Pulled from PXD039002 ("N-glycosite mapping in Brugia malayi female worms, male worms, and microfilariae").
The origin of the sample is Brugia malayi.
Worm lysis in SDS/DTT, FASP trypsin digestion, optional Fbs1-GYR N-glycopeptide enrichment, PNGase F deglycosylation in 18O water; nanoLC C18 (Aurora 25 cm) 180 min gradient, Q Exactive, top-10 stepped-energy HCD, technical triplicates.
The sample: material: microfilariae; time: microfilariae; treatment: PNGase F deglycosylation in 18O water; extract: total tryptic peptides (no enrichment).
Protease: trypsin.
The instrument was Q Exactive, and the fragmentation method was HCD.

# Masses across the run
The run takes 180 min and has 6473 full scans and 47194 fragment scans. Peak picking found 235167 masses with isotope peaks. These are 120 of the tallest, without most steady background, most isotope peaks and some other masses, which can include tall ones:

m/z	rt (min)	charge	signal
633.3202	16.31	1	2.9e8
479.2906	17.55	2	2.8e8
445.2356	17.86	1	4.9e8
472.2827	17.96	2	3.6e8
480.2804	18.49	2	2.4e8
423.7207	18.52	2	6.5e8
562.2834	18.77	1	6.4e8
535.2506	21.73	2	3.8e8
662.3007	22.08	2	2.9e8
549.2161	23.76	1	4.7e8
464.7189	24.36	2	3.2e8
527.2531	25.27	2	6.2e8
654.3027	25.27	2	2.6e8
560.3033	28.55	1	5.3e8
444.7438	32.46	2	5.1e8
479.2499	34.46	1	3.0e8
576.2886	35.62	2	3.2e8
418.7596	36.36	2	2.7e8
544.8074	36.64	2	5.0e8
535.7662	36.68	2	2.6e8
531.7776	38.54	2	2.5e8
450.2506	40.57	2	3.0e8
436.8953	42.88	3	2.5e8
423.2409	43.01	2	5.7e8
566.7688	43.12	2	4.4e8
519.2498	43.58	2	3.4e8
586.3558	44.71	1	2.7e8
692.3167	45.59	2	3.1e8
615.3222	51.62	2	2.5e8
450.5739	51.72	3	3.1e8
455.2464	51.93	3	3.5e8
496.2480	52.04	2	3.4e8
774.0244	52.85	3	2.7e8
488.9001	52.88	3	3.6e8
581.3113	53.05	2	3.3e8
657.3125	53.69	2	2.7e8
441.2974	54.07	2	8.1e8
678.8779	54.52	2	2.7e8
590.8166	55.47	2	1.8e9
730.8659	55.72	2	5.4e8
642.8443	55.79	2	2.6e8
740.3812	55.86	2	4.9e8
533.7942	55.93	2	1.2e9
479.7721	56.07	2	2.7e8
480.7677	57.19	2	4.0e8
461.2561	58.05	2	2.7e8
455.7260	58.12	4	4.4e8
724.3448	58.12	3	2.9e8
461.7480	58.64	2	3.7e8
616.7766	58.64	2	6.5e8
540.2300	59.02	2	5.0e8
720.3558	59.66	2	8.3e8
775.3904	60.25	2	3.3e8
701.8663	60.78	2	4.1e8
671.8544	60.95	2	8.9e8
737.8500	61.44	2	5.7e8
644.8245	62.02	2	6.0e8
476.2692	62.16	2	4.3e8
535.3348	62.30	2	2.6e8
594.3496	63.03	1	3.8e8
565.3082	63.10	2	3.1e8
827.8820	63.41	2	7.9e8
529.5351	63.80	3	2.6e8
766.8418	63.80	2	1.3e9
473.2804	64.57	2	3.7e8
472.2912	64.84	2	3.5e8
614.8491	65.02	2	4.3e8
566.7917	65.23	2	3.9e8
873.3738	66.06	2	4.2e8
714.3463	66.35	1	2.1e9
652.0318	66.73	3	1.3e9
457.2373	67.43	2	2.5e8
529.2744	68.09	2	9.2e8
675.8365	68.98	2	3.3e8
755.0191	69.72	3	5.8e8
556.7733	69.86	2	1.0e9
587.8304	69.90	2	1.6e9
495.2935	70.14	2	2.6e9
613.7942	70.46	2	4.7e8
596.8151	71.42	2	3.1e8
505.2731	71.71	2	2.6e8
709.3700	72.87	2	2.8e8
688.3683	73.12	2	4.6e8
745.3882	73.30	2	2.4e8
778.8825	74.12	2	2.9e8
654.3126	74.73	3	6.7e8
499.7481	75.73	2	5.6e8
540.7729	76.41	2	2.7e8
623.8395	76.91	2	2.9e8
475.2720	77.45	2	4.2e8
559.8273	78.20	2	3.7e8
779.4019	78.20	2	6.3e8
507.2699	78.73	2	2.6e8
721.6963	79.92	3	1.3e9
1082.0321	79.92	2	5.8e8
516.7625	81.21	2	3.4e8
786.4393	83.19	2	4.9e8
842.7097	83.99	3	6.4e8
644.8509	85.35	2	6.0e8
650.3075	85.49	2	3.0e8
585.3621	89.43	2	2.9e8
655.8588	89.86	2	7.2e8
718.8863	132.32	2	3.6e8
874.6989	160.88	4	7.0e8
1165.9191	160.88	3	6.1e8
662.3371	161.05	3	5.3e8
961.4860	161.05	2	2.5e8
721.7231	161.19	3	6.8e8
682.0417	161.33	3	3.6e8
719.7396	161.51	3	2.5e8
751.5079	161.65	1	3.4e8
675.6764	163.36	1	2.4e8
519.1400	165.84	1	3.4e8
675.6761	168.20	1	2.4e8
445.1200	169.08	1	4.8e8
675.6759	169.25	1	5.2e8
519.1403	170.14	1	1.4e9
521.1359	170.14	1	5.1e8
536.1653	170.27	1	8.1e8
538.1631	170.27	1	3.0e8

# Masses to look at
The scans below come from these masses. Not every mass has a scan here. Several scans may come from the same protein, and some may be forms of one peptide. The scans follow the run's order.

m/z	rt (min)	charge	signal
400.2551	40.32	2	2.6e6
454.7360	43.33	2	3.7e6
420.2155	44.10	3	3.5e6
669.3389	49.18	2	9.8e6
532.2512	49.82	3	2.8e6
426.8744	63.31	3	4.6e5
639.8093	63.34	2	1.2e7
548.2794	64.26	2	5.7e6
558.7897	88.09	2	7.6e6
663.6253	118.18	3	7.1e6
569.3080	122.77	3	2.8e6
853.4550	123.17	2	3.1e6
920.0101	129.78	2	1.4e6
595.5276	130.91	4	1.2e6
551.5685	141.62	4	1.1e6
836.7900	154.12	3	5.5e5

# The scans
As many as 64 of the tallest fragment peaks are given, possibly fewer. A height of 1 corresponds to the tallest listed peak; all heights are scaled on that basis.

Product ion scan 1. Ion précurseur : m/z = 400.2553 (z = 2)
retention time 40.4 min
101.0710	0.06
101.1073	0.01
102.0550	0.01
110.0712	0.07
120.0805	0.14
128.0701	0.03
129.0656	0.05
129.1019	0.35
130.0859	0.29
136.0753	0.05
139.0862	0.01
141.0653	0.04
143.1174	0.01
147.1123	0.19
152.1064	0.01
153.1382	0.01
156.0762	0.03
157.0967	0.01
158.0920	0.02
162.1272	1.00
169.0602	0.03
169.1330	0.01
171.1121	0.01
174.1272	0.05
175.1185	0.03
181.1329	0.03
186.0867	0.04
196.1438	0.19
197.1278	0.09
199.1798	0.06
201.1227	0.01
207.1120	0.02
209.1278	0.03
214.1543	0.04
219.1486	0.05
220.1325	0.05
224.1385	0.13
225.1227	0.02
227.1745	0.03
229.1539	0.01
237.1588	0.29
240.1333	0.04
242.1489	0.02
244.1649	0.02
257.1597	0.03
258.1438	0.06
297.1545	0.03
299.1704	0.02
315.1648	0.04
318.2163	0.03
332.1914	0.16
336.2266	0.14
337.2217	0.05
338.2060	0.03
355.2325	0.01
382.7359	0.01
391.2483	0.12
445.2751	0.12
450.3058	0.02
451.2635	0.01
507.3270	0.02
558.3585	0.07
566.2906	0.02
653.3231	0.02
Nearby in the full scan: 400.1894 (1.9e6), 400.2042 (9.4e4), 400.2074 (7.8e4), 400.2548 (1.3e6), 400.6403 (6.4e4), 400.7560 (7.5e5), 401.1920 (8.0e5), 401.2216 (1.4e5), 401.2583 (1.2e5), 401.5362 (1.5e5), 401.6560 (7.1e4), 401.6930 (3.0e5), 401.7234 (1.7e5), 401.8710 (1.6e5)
Peak annotations: y1 +K 147.1123, y3 +GQ 332.1914, y4 +L 445.2751, y5 +L 558.3585, y6++ +L 336.2266, b2 +QL 242.1489, b3 +L 355.2325, y1-H2O 129.1019, y1-NH3 130.0859, y2-H2O 257.1597, y2-NH3 258.1438, y3-NH3 315.1648, b2-H2O 224.1385, b2-NH3 225.1227, b3-H2O 337.2217, b3-NH3 338.2060, b4-H2O 450.3058, b5-H2O 507.3270, a1 101.0710, a2 214.1543, precursor-H2O++ 391.2483, internal-LGQ 299.1704, imm(K) 101.1073
First choice: QLLLGQK - 99%
From: Large ribosomal subunit protein uL13 (bma-rpl-16, A0A0I9N7Q5)

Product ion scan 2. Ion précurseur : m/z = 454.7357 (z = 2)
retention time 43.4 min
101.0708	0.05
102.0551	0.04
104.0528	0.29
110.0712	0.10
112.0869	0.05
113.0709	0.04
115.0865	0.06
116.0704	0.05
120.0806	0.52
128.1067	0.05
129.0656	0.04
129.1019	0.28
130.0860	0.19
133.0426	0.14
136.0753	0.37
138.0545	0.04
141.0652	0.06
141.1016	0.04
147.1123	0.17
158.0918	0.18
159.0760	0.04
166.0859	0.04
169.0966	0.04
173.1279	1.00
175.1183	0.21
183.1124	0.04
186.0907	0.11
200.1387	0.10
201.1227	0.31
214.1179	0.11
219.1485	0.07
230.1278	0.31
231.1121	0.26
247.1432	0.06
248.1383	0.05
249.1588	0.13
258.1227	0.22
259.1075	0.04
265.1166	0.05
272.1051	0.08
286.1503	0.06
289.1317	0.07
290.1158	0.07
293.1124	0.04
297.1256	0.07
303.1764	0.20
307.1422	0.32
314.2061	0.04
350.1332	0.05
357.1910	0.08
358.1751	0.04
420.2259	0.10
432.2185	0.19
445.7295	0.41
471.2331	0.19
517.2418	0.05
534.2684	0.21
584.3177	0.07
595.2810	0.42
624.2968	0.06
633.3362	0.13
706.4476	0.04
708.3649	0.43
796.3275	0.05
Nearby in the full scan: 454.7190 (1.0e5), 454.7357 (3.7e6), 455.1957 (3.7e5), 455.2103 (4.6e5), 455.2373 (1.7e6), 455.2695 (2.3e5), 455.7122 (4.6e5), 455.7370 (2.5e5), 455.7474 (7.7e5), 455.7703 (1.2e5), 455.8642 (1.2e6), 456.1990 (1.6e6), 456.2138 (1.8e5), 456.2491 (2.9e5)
Peak annotations: y1 +K 147.1123, y2 +C[Carbamidomethyl] 307.1422, y3 +I 420.2259, y4 +N 534.2684, y5 +V 633.3362, y1-H2O 129.1019, y1-NH3 130.0860, y2-H2O 289.1317, y2-NH3 290.1158, y4-NH3 517.2418, b2-H2O 258.1227, b2-NH3 259.1075, b3-H2O 357.1910, b3-NH3 358.1751, b4-H2O 471.2331, b5-H2O 584.3177, a1 101.0708, a2 248.1383, precursor-H2O++ 445.7295, imm(F) 120.0806, imm(C(cam)) 133.0426
First choice: QFVNIC[Carbamidomethyl]K - 99%
From: TPR_REGION domain-containing protein (Bma-hip-1, A0A4E9F4S3)

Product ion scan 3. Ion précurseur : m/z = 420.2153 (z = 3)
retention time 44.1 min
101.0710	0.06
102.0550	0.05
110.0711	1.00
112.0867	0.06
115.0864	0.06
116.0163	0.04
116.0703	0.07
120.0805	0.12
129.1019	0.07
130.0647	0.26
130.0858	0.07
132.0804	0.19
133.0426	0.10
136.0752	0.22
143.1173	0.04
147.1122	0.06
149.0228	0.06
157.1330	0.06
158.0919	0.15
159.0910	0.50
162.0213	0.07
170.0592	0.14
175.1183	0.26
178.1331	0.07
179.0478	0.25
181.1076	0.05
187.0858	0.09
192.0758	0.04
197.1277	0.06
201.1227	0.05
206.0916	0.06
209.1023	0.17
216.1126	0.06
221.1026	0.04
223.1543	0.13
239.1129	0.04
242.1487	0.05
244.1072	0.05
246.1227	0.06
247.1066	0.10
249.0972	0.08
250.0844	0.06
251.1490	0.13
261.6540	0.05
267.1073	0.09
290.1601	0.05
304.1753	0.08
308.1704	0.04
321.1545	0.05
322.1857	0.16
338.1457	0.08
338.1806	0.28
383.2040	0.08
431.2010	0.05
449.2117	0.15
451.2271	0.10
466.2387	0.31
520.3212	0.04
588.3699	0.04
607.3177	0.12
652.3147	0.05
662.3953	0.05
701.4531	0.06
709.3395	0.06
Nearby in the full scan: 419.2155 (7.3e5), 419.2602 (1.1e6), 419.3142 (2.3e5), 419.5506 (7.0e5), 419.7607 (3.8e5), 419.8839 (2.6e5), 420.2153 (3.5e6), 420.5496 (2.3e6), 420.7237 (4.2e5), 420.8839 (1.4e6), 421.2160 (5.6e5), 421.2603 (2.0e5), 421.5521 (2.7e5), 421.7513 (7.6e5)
Peak annotations: y1 +R 175.1183, y2 +Y 338.1806, y3 +Q 466.2387, y4 +W 652.3147, y5 +G 709.3395, b3 +LAH 322.1857, b4 +E 451.2271, b6 +VG 607.3177, y1-NH3 158.0919, y2-NH3 321.1545, y3-NH3 449.2117, b3-H2O 304.1753, a2 157.1330, internal-AH-CO 181.1076, internal-AH 209.1023, internal-GW-CO 216.1126, internal-HE-CO 239.1129, internal-GW 244.1072, internal-HE-H2O 249.0972, internal-HE 267.1073, internal-AHE 338.1457, imm(Q) 101.0710, imm(E) 102.0550, imm(H) 110.0711, imm(R-NH3) 112.0867, imm(Y) 136.0752, imm(W) 159.0910
First choice: LAHEVGWQYR - 99%
From: Large ribosomal subunit protein uL13 (bma-rpl-16, A0A0I9N7Q5)

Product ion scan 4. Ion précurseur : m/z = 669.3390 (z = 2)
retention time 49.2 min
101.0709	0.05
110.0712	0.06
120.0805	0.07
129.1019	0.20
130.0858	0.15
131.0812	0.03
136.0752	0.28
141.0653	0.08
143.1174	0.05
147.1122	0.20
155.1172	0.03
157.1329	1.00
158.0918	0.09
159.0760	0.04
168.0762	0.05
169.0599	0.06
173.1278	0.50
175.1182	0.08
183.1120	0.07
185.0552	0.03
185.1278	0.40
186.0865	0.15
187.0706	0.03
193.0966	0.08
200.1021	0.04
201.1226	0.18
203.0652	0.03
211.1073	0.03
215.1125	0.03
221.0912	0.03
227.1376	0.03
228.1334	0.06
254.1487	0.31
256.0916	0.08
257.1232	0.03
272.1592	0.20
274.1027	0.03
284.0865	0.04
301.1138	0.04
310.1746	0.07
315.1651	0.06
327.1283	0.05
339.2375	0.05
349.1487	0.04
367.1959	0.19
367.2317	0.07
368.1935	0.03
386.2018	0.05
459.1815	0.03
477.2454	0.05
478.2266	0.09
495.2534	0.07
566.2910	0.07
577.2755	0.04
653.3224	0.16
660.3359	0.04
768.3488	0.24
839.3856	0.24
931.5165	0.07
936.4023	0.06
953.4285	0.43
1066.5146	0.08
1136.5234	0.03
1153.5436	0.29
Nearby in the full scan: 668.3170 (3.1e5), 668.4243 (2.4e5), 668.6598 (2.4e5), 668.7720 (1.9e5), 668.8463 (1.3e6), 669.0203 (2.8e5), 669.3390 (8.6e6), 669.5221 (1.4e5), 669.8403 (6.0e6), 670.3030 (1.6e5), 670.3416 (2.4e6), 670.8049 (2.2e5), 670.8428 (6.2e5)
Peak annotations: y1 +K 147.1122, y2 +Y 310.1746, y3 +G 367.1959, y4 +Q 495.2534, y5 +A 566.2910, y6 +S 653.3224, y7 +D 768.3488, y8 +A 839.3856, y9 +N 953.4285, y10 +L 1066.5146, y11 +S 1153.5436, y11++ 577.2755, b2 +AI 185.1278, b3 +S 272.1592, y1-H2O 129.1019, y1-NH3 130.0858, y4-H2O 477.2454, y4-NH3 478.2266, y9-NH3 936.4023, y11-NH3 1136.5234, b3-H2O 254.1487, b4-H2O 367.2317, a2 157.1329, precursor-H2O++ 660.3359, internal-SA-CO 131.0812, internal-SA-H2O 141.0653, internal-NA-CO 158.0918, internal-SA 159.0760, internal-IS-CO 173.1278, internal-IS-H2O 183.1120, internal-DS-H2O 185.0552, internal-NA 186.0865, internal-AD 187.0706, internal-GY-CO 193.0966, internal-AQ 200.1021, internal-IS 201.1226, internal-DS 203.0652, internal-GY 221.0912, internal-LN 228.1334, internal-ADS-H2O 256.0916, internal-AQG 257.1232, internal-ADS 274.1027, internal-NAD 301.1138, internal-SLN 315.1651, internal-QGY 349.1487, internal-SLNA 386.2018, imm(Q) 101.0709, imm(Y) 136.0752
First choice: AISLNADSAQGYK - 99%
From: TPR_REGION domain-containing protein (Bma-hip-1, A0A4E9F4S3)

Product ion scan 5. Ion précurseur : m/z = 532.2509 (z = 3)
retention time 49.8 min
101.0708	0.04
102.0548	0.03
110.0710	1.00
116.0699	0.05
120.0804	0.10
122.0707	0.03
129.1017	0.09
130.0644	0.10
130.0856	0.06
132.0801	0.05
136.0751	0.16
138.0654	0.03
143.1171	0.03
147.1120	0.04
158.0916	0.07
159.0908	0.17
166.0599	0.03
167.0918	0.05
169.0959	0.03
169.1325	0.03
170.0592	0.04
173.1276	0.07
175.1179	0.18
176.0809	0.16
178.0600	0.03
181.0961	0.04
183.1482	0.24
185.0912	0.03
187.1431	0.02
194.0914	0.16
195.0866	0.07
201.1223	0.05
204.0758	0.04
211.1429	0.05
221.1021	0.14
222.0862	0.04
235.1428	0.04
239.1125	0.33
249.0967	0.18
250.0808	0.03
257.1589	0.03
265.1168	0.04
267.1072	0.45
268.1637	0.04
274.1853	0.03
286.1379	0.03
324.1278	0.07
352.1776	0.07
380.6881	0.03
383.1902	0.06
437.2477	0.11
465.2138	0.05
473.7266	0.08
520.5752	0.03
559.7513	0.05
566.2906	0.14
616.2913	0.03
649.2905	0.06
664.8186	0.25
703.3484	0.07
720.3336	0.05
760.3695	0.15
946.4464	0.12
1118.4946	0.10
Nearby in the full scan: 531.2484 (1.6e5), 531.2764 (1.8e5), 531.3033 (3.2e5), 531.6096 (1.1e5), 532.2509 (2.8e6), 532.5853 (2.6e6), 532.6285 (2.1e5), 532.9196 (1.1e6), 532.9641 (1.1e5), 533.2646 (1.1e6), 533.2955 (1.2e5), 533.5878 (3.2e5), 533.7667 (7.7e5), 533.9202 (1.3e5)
Peak annotations: y1 +R 175.1179, y2 +V 274.1853, y3 +Y 437.2477, y4 +E 566.2906, y5 +H 703.3484, y5++ 352.1776, y6 +G 760.3695, y6++ 380.6881, y7 +W 946.4464, y7++ 473.7266, y9 +GD 1118.4946, y9++ 559.7513, y10++ +I 616.2913, y11++ +P 664.8186, b2 +HE 267.1072, b6 649.2905, y1-NH3 158.0916, y2-NH3 257.1589, y7-NH3++ 465.2138, y12-H2O++ 720.3336, b2-H2O 249.0967, a2 239.1125, internal-GH-CO 167.0918, internal-PI-CO 183.1482, internal-GH 195.0866, internal-PI 211.1429, internal-PIG 268.1637, internal-IGD 286.1379, internal-GHE 324.1278, internal-PIGD 383.1902, imm(E) 102.0548, imm(H) 110.0710, imm(Y) 136.0751, imm(W) 159.0908
First choice: HEPIGDWGHEYVR - 99%
From: 26S proteasome non-ATPase regulatory subunit 2 (bma-rpn-1, A0A0J9XN76)

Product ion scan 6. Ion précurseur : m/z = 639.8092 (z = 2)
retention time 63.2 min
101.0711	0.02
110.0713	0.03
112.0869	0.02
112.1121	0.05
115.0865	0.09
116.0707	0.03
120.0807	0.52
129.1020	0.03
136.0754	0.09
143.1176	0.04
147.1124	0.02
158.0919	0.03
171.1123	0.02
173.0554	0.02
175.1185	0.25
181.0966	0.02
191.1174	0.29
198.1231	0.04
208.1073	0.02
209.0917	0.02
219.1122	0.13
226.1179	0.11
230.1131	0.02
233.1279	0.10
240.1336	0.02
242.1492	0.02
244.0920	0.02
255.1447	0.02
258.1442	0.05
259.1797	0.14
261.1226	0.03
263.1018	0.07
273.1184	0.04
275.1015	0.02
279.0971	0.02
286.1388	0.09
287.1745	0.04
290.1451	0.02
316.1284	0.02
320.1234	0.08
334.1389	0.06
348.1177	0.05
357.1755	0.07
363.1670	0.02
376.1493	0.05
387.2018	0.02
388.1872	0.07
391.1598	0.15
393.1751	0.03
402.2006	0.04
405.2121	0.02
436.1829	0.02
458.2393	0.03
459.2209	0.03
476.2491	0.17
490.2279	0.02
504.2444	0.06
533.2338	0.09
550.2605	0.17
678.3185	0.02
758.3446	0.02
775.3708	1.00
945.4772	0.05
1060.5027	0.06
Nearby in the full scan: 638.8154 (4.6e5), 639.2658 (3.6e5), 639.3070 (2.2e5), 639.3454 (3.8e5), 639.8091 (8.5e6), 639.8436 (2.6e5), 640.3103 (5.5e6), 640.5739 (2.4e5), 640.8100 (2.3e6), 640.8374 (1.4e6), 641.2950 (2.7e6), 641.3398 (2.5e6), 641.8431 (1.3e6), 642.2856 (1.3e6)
Peak annotations: y1 +R 175.1185, y2 +D 290.1451, y4 +PY 550.2605, y5 +Q 678.3185, y6 +P 775.3708, y6++ 388.1872, y8 +GI 945.4772, y9 +D 1060.5027, b2 +AF 219.1122, b3 +D 334.1389, b4 +G 391.1598, b5 +I 504.2444, y1-NH3 158.0919, y2-NH3 273.1184, y3-NH3 436.1829, y4-NH3 533.2338, y6-NH3 758.3446, b3-H2O 316.1284, a2 191.1174, a4 363.1670, a5 476.2491, internal-GI-CO 143.1176, internal-GI 171.1123, internal-DG 173.0554, internal-PQ-CO 198.1231, internal-PQ 226.1179, internal-PY-CO 233.1279, internal-PY 261.1226, internal-FD 263.1018, internal-YD 279.0971, internal-DGI 286.1388, internal-FDG 320.1234, internal-PYD 376.1493, imm(Q) 101.0711, imm(R-NH3) 112.0869, imm(F) 120.0807, imm(Y) 136.0754
First choice: AFDGIPQPYDR - 99%
From: Large ribosomal subunit protein uL13 (bma-rpl-16, A0A0I9N7Q5)

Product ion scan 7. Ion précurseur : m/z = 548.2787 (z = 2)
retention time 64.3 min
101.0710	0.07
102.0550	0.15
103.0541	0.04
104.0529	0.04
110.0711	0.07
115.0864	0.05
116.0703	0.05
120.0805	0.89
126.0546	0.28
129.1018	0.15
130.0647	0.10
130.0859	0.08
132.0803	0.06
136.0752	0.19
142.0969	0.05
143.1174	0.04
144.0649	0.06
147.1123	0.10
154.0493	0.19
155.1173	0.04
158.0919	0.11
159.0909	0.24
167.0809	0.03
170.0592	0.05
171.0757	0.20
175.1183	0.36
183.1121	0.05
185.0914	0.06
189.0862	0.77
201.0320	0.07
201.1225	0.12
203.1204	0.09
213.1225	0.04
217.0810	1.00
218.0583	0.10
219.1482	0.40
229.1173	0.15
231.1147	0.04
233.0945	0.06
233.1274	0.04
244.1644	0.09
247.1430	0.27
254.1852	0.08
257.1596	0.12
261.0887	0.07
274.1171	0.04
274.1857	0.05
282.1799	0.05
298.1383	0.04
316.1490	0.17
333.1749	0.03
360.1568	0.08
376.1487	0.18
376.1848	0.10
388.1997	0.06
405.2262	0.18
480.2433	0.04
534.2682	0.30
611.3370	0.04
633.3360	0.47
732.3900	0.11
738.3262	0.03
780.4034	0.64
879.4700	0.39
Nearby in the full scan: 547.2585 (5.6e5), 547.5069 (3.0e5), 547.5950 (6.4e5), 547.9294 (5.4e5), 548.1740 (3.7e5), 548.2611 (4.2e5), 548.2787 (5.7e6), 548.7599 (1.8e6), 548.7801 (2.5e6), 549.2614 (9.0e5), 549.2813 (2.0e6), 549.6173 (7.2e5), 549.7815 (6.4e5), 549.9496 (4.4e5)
Peak annotations: y1 +R 175.1183, y2 +V 274.1857, y3 +M 405.2262, y4 +E 534.2682, y5 +V 633.3360, y6 +F 780.4034, y7 +V 879.4700, b2 +SE 217.0810, b3 +V 316.1490, y1-NH3 158.0919, y2-NH3 257.1596, y3-NH3 388.1997, b3-H2O 298.1383, a2 189.0862, internal-EV-CO 201.1225, internal-MV-CO 203.1204, internal-VF-CO 219.1482, internal-EV 229.1173, internal-MV 231.1147, internal-EM-CO 233.0945, internal-VF 247.1430, internal-EM 261.0887, internal-VEM 360.1568, internal-EVF 376.1848, imm(E) 102.0550, imm(M) 104.0529, imm(F) 120.0805
First choice: SEVFVEMVR - 99%
From: 26S proteasome non-ATPase regulatory subunit 2 (bma-rpn-1, A0A0J9XN76)

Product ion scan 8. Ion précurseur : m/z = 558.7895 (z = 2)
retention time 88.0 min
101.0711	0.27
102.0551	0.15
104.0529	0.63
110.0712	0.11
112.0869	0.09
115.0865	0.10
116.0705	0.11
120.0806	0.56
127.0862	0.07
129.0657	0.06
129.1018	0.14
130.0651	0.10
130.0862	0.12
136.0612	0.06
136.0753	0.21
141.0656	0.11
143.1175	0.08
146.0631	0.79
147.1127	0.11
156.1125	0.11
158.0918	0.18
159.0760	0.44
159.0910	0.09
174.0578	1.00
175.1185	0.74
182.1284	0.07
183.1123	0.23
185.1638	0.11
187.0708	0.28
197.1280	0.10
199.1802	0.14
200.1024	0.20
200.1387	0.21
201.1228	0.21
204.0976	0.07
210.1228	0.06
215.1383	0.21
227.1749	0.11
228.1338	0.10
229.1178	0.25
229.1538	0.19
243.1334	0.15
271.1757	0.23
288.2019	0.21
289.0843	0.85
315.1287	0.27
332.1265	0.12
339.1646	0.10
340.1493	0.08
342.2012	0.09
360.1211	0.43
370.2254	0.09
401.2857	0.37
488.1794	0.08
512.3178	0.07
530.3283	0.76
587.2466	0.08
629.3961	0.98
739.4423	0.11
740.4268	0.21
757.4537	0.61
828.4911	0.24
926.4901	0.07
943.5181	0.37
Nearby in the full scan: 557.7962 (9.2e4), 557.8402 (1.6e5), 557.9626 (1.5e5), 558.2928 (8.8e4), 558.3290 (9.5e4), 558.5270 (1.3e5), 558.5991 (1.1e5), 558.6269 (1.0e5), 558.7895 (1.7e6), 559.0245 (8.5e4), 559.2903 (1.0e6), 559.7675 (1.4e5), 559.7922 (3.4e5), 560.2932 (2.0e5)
Peak annotations: y1 +R 175.1185, y2 +L 288.2019, y3 +L 401.2857, y4 +E 530.3283, y5 +V 629.3961, y6 +Q 757.4537, y7 +A 828.4911, y8 +D 943.5181, b1 +[Acetyl]-M 174.0578, b2 +D 289.0843, b3 +A 360.1211, b4 +Q 488.1794, b5 +V 587.2466, y1-NH3 158.0918, y2-NH3 271.1757, y4-H2O 512.3178, y6-H2O 739.4423, y6-NH3 740.4268, y6-H2O++ 370.2254, y8-NH3 926.4901, a1 146.0631, a3 332.1265, internal-DA-CO 159.0760, internal-DA 187.0708, internal-LL-CO 199.1802, internal-AQ 200.1024, internal-QV-CO 200.1387, internal-VE-CO 201.1228, internal-EL-CO 215.1383, internal-LL 227.1749, internal-QV 228.1338, internal-VE 229.1178, internal-EL 243.1334, internal-DAQ 315.1287, internal-VEL 342.2012, imm(Q) 101.0711, imm(E) 102.0551, imm(M) 104.0529, imm(R-NH3) 112.0869
First choice: [Acetyl]-MDAQVELLR - 99%
From: TPR_REGION domain-containing protein (Bma-hip-1, A0A4E9F4S3)

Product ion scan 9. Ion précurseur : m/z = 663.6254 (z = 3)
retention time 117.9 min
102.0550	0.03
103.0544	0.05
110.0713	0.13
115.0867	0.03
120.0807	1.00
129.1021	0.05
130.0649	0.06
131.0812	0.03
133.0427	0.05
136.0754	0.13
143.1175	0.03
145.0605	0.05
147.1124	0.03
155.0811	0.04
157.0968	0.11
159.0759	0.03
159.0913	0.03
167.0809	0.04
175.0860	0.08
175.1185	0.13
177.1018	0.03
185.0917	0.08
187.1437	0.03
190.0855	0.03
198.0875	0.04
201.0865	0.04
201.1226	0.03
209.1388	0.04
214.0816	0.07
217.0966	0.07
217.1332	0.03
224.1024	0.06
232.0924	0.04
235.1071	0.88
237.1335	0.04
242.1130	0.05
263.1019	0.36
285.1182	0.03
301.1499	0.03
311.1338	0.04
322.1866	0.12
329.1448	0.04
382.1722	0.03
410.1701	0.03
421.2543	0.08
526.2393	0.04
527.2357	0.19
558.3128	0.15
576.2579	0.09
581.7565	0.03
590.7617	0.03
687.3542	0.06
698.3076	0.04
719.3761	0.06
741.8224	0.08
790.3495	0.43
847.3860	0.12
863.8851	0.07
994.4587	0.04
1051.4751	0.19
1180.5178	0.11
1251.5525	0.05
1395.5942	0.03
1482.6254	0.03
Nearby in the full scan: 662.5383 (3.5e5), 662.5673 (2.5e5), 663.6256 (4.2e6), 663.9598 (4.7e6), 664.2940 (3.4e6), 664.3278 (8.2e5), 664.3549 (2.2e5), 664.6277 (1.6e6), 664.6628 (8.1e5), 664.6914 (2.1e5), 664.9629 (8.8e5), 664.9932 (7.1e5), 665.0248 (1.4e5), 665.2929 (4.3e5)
Peak annotations: y1 +R 175.1185, y2 +F 322.1866, y3 +V 421.2543, y4 +H 558.3128, y5 +E 687.3542, y6 +C[Carbamidomethyl] 847.3860, y7 +F 994.4587, y8 +G 1051.4751, y8++ 526.2393, y9 +E 1180.5178, y9++ 590.7617, y10 +A 1251.5525, y12++ +GS 698.3076, y13++ +S 741.8224, y14++ +P 790.3495, y14+++ 527.2357, y15++ +F 863.8851, y15+++ 576.2579, b2 +DF 263.1019, b3 +F 410.1701, y9-H2O++ 581.7565, a2 235.1071, a3 382.1722, internal-SA-CO 131.0812, internal-SG 145.0605, internal-PS-CO 157.0968, internal-SA 159.0759, internal-PS-H2O 167.0809, internal-PS 185.0917, internal-AE 201.0865, internal-HV-CO 209.1388, internal-SGS-H2O 214.0816, internal-PSG-H2O 224.1024, internal-SGS 232.0924, internal-HV 237.1335, internal-PSG 242.1130, internal-PSGS 329.1448, imm(E) 102.0550, imm(H) 110.0713, imm(F) 120.0807, imm(C(cam)) 133.0427
First choice: DFFPSGSAEGFC[Carbamidomethyl]EHVFR - 99%
From: BMA-NCS-2, isoform a (bma-ncs-2, A0A0K0J9L6)

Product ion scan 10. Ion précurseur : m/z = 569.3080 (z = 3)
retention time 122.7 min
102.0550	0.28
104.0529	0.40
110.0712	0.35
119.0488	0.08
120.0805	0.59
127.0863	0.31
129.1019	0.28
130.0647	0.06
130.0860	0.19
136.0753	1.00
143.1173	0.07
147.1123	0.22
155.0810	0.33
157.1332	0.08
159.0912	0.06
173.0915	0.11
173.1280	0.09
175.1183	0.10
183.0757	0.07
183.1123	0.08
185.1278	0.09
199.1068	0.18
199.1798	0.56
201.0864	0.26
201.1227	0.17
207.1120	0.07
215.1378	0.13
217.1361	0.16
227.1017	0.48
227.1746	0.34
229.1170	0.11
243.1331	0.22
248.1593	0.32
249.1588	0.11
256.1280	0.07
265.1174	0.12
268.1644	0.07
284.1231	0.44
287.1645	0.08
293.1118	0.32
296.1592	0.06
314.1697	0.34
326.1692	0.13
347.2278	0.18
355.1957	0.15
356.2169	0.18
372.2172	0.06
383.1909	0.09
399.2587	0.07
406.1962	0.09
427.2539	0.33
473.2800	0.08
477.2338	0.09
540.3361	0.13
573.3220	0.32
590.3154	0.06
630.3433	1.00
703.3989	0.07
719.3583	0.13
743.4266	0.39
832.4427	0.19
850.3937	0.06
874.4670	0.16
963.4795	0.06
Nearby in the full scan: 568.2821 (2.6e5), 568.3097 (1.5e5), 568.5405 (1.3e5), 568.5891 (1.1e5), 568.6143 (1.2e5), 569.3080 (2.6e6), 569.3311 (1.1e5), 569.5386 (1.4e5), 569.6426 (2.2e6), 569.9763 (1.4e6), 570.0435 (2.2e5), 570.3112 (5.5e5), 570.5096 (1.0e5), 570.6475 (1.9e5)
Peak annotations: y1 +K 147.1123, y2 +T 248.1593, y3 +V 347.2278, y5 +PE 573.3220, y5++ 287.1645, y6 +G 630.3433, y7 +L 743.4266, y7++ 372.2172, y8 +M 874.4670, b2 +II 227.1746, b3 +E 356.2169, b4 +A 427.2539, b5 +I 540.3361, b6 +Y 703.3989, b7 +E 832.4427, b8 +M 963.4795, y1-H2O 129.1019, y1-NH3 130.0860, a2 199.1798, a4 399.2587, internal-GP-CO 127.0863, internal-GP 155.0810, internal-AI-CO 157.1332, internal-EA-CO 173.0915, internal-VT-CO 173.1280, internal-EA-H2O 183.0757, internal-VT-H2O 183.1123, internal-AI 185.1278, internal-PE-CO 199.1068, internal-EA 201.0864, internal-VT 201.1227, internal-IE-CO 215.1378, internal-PE 227.1017, internal-EV 229.1170, internal-IE 243.1331, internal-YE-CO 265.1174, internal-LGP 268.1644, internal-GPE 284.1231, internal-YE 293.1118, internal-IEA-H2O 296.1592, internal-IEA 314.1697, internal-PEV 326.1692, internal-GPEV 383.1909, internal-IYE 406.1962, internal-EAIY 477.2338, imm(E) 102.0550, imm(M) 104.0529, imm(Y) 136.0753
First choice: IIEAIYEMLGPEVTK - 99%
From: BMA-NCS-2, isoform a (bma-ncs-2, A0A0K0J9L6)

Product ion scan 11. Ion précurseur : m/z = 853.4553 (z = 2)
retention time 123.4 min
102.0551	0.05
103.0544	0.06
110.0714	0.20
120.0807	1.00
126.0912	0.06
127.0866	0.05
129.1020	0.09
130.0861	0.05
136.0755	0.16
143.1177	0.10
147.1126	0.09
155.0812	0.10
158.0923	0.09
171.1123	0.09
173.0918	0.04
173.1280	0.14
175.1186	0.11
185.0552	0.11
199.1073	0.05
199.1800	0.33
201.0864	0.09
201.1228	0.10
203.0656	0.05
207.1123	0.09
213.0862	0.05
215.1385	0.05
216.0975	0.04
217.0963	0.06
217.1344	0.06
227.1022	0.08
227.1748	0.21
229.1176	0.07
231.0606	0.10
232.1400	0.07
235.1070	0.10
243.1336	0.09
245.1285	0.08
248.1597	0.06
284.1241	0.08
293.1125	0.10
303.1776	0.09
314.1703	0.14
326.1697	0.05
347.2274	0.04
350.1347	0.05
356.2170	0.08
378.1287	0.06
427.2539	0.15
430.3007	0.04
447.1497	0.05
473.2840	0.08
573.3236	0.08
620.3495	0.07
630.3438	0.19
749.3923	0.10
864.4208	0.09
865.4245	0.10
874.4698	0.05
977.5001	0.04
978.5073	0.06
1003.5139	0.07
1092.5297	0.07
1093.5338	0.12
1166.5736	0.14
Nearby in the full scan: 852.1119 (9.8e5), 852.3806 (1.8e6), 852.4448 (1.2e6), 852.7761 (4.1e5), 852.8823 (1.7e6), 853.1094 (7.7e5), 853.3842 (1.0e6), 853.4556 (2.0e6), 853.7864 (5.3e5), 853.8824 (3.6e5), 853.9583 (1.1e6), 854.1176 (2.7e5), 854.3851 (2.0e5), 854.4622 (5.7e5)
Same neutral mass as scan 10, in a different charge state. Recurring here: scan 10's b3, b4, y1, y2, y3, y5, y6 and y8.
Peak annotations: y1 +K 147.1126, y2 +T 248.1597, y3 +V 347.2274, y5 +PE 573.3236, y6 +G 630.3438, y8 +ML 874.4698, y9 +E 1003.5139, y10 +Y 1166.5736, b2 +II 227.1748, b3 +E 356.2170, b4 +A 427.2539, y1-H2O 129.1020, y1-NH3 130.0861, a2 199.1800, internal-GPE 284.1241, internal-IEA 314.1703, internal-PEV 326.1697, imm(E) 102.0551, imm(Y) 136.0755
First choice: IIEAIYEMLGPEVTK - 99%
From: BMA-NCS-2, isoform a (bma-ncs-2, A0A0K0J9L6)

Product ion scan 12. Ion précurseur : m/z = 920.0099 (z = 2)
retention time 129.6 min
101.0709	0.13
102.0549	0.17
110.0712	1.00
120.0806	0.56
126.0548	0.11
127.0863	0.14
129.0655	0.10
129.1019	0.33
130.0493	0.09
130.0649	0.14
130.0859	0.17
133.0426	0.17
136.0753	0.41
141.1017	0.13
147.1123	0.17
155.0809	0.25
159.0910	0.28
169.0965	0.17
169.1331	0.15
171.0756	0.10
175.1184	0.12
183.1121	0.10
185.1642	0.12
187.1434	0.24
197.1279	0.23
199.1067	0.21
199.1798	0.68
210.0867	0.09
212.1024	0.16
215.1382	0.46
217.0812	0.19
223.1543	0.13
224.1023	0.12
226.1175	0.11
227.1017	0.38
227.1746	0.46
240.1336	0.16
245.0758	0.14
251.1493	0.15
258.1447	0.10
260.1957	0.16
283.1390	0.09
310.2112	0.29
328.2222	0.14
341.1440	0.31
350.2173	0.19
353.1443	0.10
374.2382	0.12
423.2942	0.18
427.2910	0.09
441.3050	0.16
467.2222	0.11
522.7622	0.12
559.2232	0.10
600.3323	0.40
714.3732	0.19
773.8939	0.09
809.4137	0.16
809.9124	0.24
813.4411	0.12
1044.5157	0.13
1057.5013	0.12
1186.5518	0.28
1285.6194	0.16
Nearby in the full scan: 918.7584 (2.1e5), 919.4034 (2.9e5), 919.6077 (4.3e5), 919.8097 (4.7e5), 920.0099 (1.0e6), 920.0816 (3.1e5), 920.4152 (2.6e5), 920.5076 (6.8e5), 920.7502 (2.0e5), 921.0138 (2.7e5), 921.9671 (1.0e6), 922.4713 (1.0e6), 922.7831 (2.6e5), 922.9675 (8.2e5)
Peak annotations: y1 +K 147.1123, y2 +L 260.1957, y3 +N 374.2382, y5 +PE 600.3323, y6 +N 714.3732, y7 +V 813.4411, y9 +DE 1057.5013, y10 +E 1186.5518, y11 +V 1285.6194, b2 +LL 227.1746, b4 +IT 441.3050, y1-H2O 129.1019, y1-NH3 130.0859, b4-H2O 423.2942, a2 199.1798, internal-LIT-H2O 310.2112, internal-LIT 328.2222, internal-NPE 341.1440, internal-ITLV 427.2910, imm(E) 102.0549
First choice: LLITLVEDEVNPENLK - 90% / LLTILVEDEVNPENLK - 5%
From: 26S proteasome non-ATPase regulatory subunit 2 (bma-rpn-1, A0A0J9XN76)

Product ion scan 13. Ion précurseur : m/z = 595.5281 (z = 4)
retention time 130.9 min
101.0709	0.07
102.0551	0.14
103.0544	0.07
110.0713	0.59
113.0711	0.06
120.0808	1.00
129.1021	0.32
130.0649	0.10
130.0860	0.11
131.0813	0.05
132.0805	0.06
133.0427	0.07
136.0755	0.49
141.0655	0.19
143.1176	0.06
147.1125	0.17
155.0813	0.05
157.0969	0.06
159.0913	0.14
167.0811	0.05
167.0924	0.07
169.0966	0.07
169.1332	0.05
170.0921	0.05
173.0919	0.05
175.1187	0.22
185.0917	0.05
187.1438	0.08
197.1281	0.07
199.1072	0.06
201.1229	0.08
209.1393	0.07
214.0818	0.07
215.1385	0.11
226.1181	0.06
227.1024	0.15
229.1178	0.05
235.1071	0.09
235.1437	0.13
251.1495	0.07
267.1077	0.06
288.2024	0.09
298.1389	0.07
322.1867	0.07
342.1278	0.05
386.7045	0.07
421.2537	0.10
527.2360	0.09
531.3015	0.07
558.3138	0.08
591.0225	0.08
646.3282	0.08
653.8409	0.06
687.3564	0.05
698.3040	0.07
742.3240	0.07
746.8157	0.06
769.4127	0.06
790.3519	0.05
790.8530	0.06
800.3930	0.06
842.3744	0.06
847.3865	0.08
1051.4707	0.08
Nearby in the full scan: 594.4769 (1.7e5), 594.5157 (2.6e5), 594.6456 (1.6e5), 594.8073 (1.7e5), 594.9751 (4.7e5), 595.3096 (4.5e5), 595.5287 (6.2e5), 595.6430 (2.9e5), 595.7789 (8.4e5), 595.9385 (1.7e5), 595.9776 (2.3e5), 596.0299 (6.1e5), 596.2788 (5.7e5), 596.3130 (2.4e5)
Relative to scan 9, this peptide measures about 390.23 Da heavier. Shared peaks include that scan's y3, y4, y5, y6, y8, y12++, y14++ and y14+++. Shifted by that mass: scan 9's b3 to 800.3930 (b6 here).
Peak annotations: y1 +R 175.1187, y2 +F 322.1867, y3 +V 421.2537, y4 +H 558.3138, y5 +E 687.3564, y6 +C[Carbamidomethyl] 847.3865, y8 +GF 1051.4707, y12++ 698.3040, y14++ +PS 790.3519, y14+++ 527.2360, b6 800.3930, a2 235.1437, precursor-H2O++++ 591.0225, internal-PS-CO 157.0969, internal-PS-H2O 167.0811, internal-PS 185.0917, internal-EH 267.1077, imm(E) 102.0551, imm(H) 110.0713, imm(F) 120.0808, imm(C(cam)) 133.0427, imm(Y) 136.0755, y14++ 13C 790.8530
First choice: VYKDFFPSGSAEGFC[Carbamidomethyl]EHVFR - 90%
From: BMA-NCS-2, isoform a (bma-ncs-2, A0A0K0J9L6)

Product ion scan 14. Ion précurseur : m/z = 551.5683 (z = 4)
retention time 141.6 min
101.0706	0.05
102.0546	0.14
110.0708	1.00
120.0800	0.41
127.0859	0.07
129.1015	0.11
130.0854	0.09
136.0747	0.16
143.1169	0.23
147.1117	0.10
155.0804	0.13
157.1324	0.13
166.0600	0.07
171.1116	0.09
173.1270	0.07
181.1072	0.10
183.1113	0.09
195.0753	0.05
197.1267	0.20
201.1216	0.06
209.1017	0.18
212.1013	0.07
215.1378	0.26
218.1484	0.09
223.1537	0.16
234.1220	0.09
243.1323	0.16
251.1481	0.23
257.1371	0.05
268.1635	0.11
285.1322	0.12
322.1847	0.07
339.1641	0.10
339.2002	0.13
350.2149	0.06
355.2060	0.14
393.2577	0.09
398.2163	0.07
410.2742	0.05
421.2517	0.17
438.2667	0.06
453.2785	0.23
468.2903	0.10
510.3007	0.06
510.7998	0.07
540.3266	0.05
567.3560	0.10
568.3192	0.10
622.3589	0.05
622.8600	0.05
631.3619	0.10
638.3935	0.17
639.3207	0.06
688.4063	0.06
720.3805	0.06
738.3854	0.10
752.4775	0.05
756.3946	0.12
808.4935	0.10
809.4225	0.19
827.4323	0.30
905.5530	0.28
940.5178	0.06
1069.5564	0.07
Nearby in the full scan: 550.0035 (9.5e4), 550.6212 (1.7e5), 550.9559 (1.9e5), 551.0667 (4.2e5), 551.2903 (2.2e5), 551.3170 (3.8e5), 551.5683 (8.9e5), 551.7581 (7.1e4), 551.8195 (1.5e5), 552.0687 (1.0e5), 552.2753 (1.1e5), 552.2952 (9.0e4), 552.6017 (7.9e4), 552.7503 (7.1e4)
Peak annotations: y1 +K 147.1117, y2 +A 218.1484, y3 +H 355.2060, y4 +L 468.2903, y5 +V 567.3560, y6 +A 638.3935, y8 +GL 808.4935, y9 +P 905.5530, y9++ 453.2785, y10++ +N 510.3007, y12++ +EL 631.3619, b2 +AV 171.1116, b4 +LH 421.2517, b5 +F 568.3192, b7 +TS 756.3946, b8 +A 827.4323, b9 +I 940.5178, b10 +E 1069.5564, y1-H2O 129.1015, y1-NH3 130.0854, y2-NH3 201.1216, y12-H2O++ 622.3589, b7-H2O 738.3854, b8-H2O 809.4225, a2 143.1169, a4 393.2577, a5 540.3266, internal-PG-CO 127.0859, internal-PG 155.0804, internal-HA-CO 181.1072, internal-HA 209.1017, internal-NP 212.1013, internal-IE-CO 215.1378, internal-LH-CO 223.1537, internal-IE 243.1323, internal-LH 251.1481, internal-HF-CO 257.1371, internal-PGL 268.1635, internal-HF 285.1322, internal-LHA 322.1847, internal-PGLA 339.2002, internal-VLH 350.2149, internal-LHF 398.2163, internal-PGLAV 438.2667, imm(E) 102.0546, imm(H) 110.0708, imm(F) 120.0800, y10++ 13C 510.7998, y12-H2O++ 13C 622.8600
First choice: AVLHFTSAIELNPGLAVLHAK isolated at M+2 - 99%
From: TPR_REGION domain-containing protein (Bma-hip-1, A0A4E9F4S3)

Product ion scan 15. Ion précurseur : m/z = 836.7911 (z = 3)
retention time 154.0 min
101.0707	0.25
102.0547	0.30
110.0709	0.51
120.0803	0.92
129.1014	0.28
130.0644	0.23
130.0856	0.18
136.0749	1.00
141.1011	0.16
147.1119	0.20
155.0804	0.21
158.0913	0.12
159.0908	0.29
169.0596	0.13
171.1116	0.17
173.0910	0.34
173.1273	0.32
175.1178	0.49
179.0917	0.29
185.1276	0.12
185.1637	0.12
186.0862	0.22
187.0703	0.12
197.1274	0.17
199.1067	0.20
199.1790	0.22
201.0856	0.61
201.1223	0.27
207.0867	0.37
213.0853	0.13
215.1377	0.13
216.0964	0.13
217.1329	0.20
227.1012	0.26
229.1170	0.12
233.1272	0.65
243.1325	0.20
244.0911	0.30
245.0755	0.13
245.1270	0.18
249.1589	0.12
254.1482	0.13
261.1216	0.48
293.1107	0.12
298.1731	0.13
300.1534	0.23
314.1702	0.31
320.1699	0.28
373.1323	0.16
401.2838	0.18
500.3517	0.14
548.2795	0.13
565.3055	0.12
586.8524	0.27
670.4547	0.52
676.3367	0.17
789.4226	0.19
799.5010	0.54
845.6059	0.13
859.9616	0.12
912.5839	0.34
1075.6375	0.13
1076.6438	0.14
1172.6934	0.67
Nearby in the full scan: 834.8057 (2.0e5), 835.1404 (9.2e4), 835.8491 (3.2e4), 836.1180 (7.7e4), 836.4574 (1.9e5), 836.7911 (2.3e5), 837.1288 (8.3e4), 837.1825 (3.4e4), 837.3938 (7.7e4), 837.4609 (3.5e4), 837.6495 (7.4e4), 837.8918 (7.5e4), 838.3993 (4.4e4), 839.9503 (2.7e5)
Peak annotations: y1 +R 175.1178, y3 +IL 401.2838, y4 +V 500.3517, y6 +GL 670.4547, y7 +E 799.5010, y8 +L 912.5839, y9 +Y 1075.6375, y10 +P 1172.6934, y10++ 586.8524, b2 +AE 201.0856, b3 +L 314.1702, y1-NH3 158.0913, a2 173.0910, internal-LEG 300.1534, internal-NEE 373.1323, imm(E) 102.0547, imm(Y) 136.0749, y9 13C 1076.6438
First choice: AELANEEYISLTPYLEGLVILR isolated at M+2 - 90%
From: 26S proteasome non-ATPase regulatory subunit 2 (bma-rpn-1, A0A0J9XN76)

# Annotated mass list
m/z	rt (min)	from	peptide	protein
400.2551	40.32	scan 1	QLLLGQK	bma-rpl-16
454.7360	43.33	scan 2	QFVNIC[Carbamidomethyl]K	Bma-hip-1
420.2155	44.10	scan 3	LAHEVGWQYR	bma-rpl-16
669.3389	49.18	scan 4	AISLNADSAQGYK	Bma-hip-1
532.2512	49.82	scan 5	HEPIGDWGHEYVR	bma-rpn-1
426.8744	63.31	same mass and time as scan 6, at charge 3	AFDGIPQPYDR	bma-rpl-16
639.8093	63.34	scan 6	AFDGIPQPYDR	bma-rpl-16
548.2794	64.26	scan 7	SEVFVEMVR	bma-rpn-1
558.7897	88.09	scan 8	[Acetyl]-MDAQVELLR	Bma-hip-1
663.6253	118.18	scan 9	DFFPSGSAEGFC[Carbamidomethyl]EHVFR	bma-ncs-2
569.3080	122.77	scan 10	IIEAIYEMLGPEVTK	bma-ncs-2
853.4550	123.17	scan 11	IIEAIYEMLGPEVTK	bma-ncs-2
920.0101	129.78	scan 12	LLITLVEDEVNPENLK	bma-rpn-1
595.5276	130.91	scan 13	VYKDFFPSGSAEGFC[Carbamidomethyl]EHVFR	bma-ncs-2
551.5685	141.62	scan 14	AVLHFTSAIELNPGLAVLHAK isolated at M+2	Bma-hip-1
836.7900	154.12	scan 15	AELANEEYISLTPYLEGLVILR isolated at M+2	bma-rpn-1

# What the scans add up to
- Scans 1, 3 and 6: 3 peptides of Large ribosomal subunit protein uL13 (bma-rpl-16, A0A0I9N7Q5). These scans cover residues 50-56, 128-138 and 165-174 of its 226 residues.
- Scans 2, 4, 8 and 14: 4 peptides of TPR_REGION domain-containing protein (Bma-hip-1, A0A4E9F4S3). These scans cover residues 1-16, 125-145 and 166-178 of its 367 residues.
- Scans 5, 7, 12 and 15: 4 peptides of 26S proteasome non-ATPase regulatory subunit 2 (bma-rpn-1, A0A0J9XN76). These scans cover residues 143-155, 582-590, 846-861 and 903-924 of its 939 residues.
- Scans 9, 10, 11 and 13: 3 peptides of BMA-NCS-2, isoform a (bma-ncs-2, A0A0K0J9L6). These scans cover residues 53-72 and 126-140 of its 190 residues.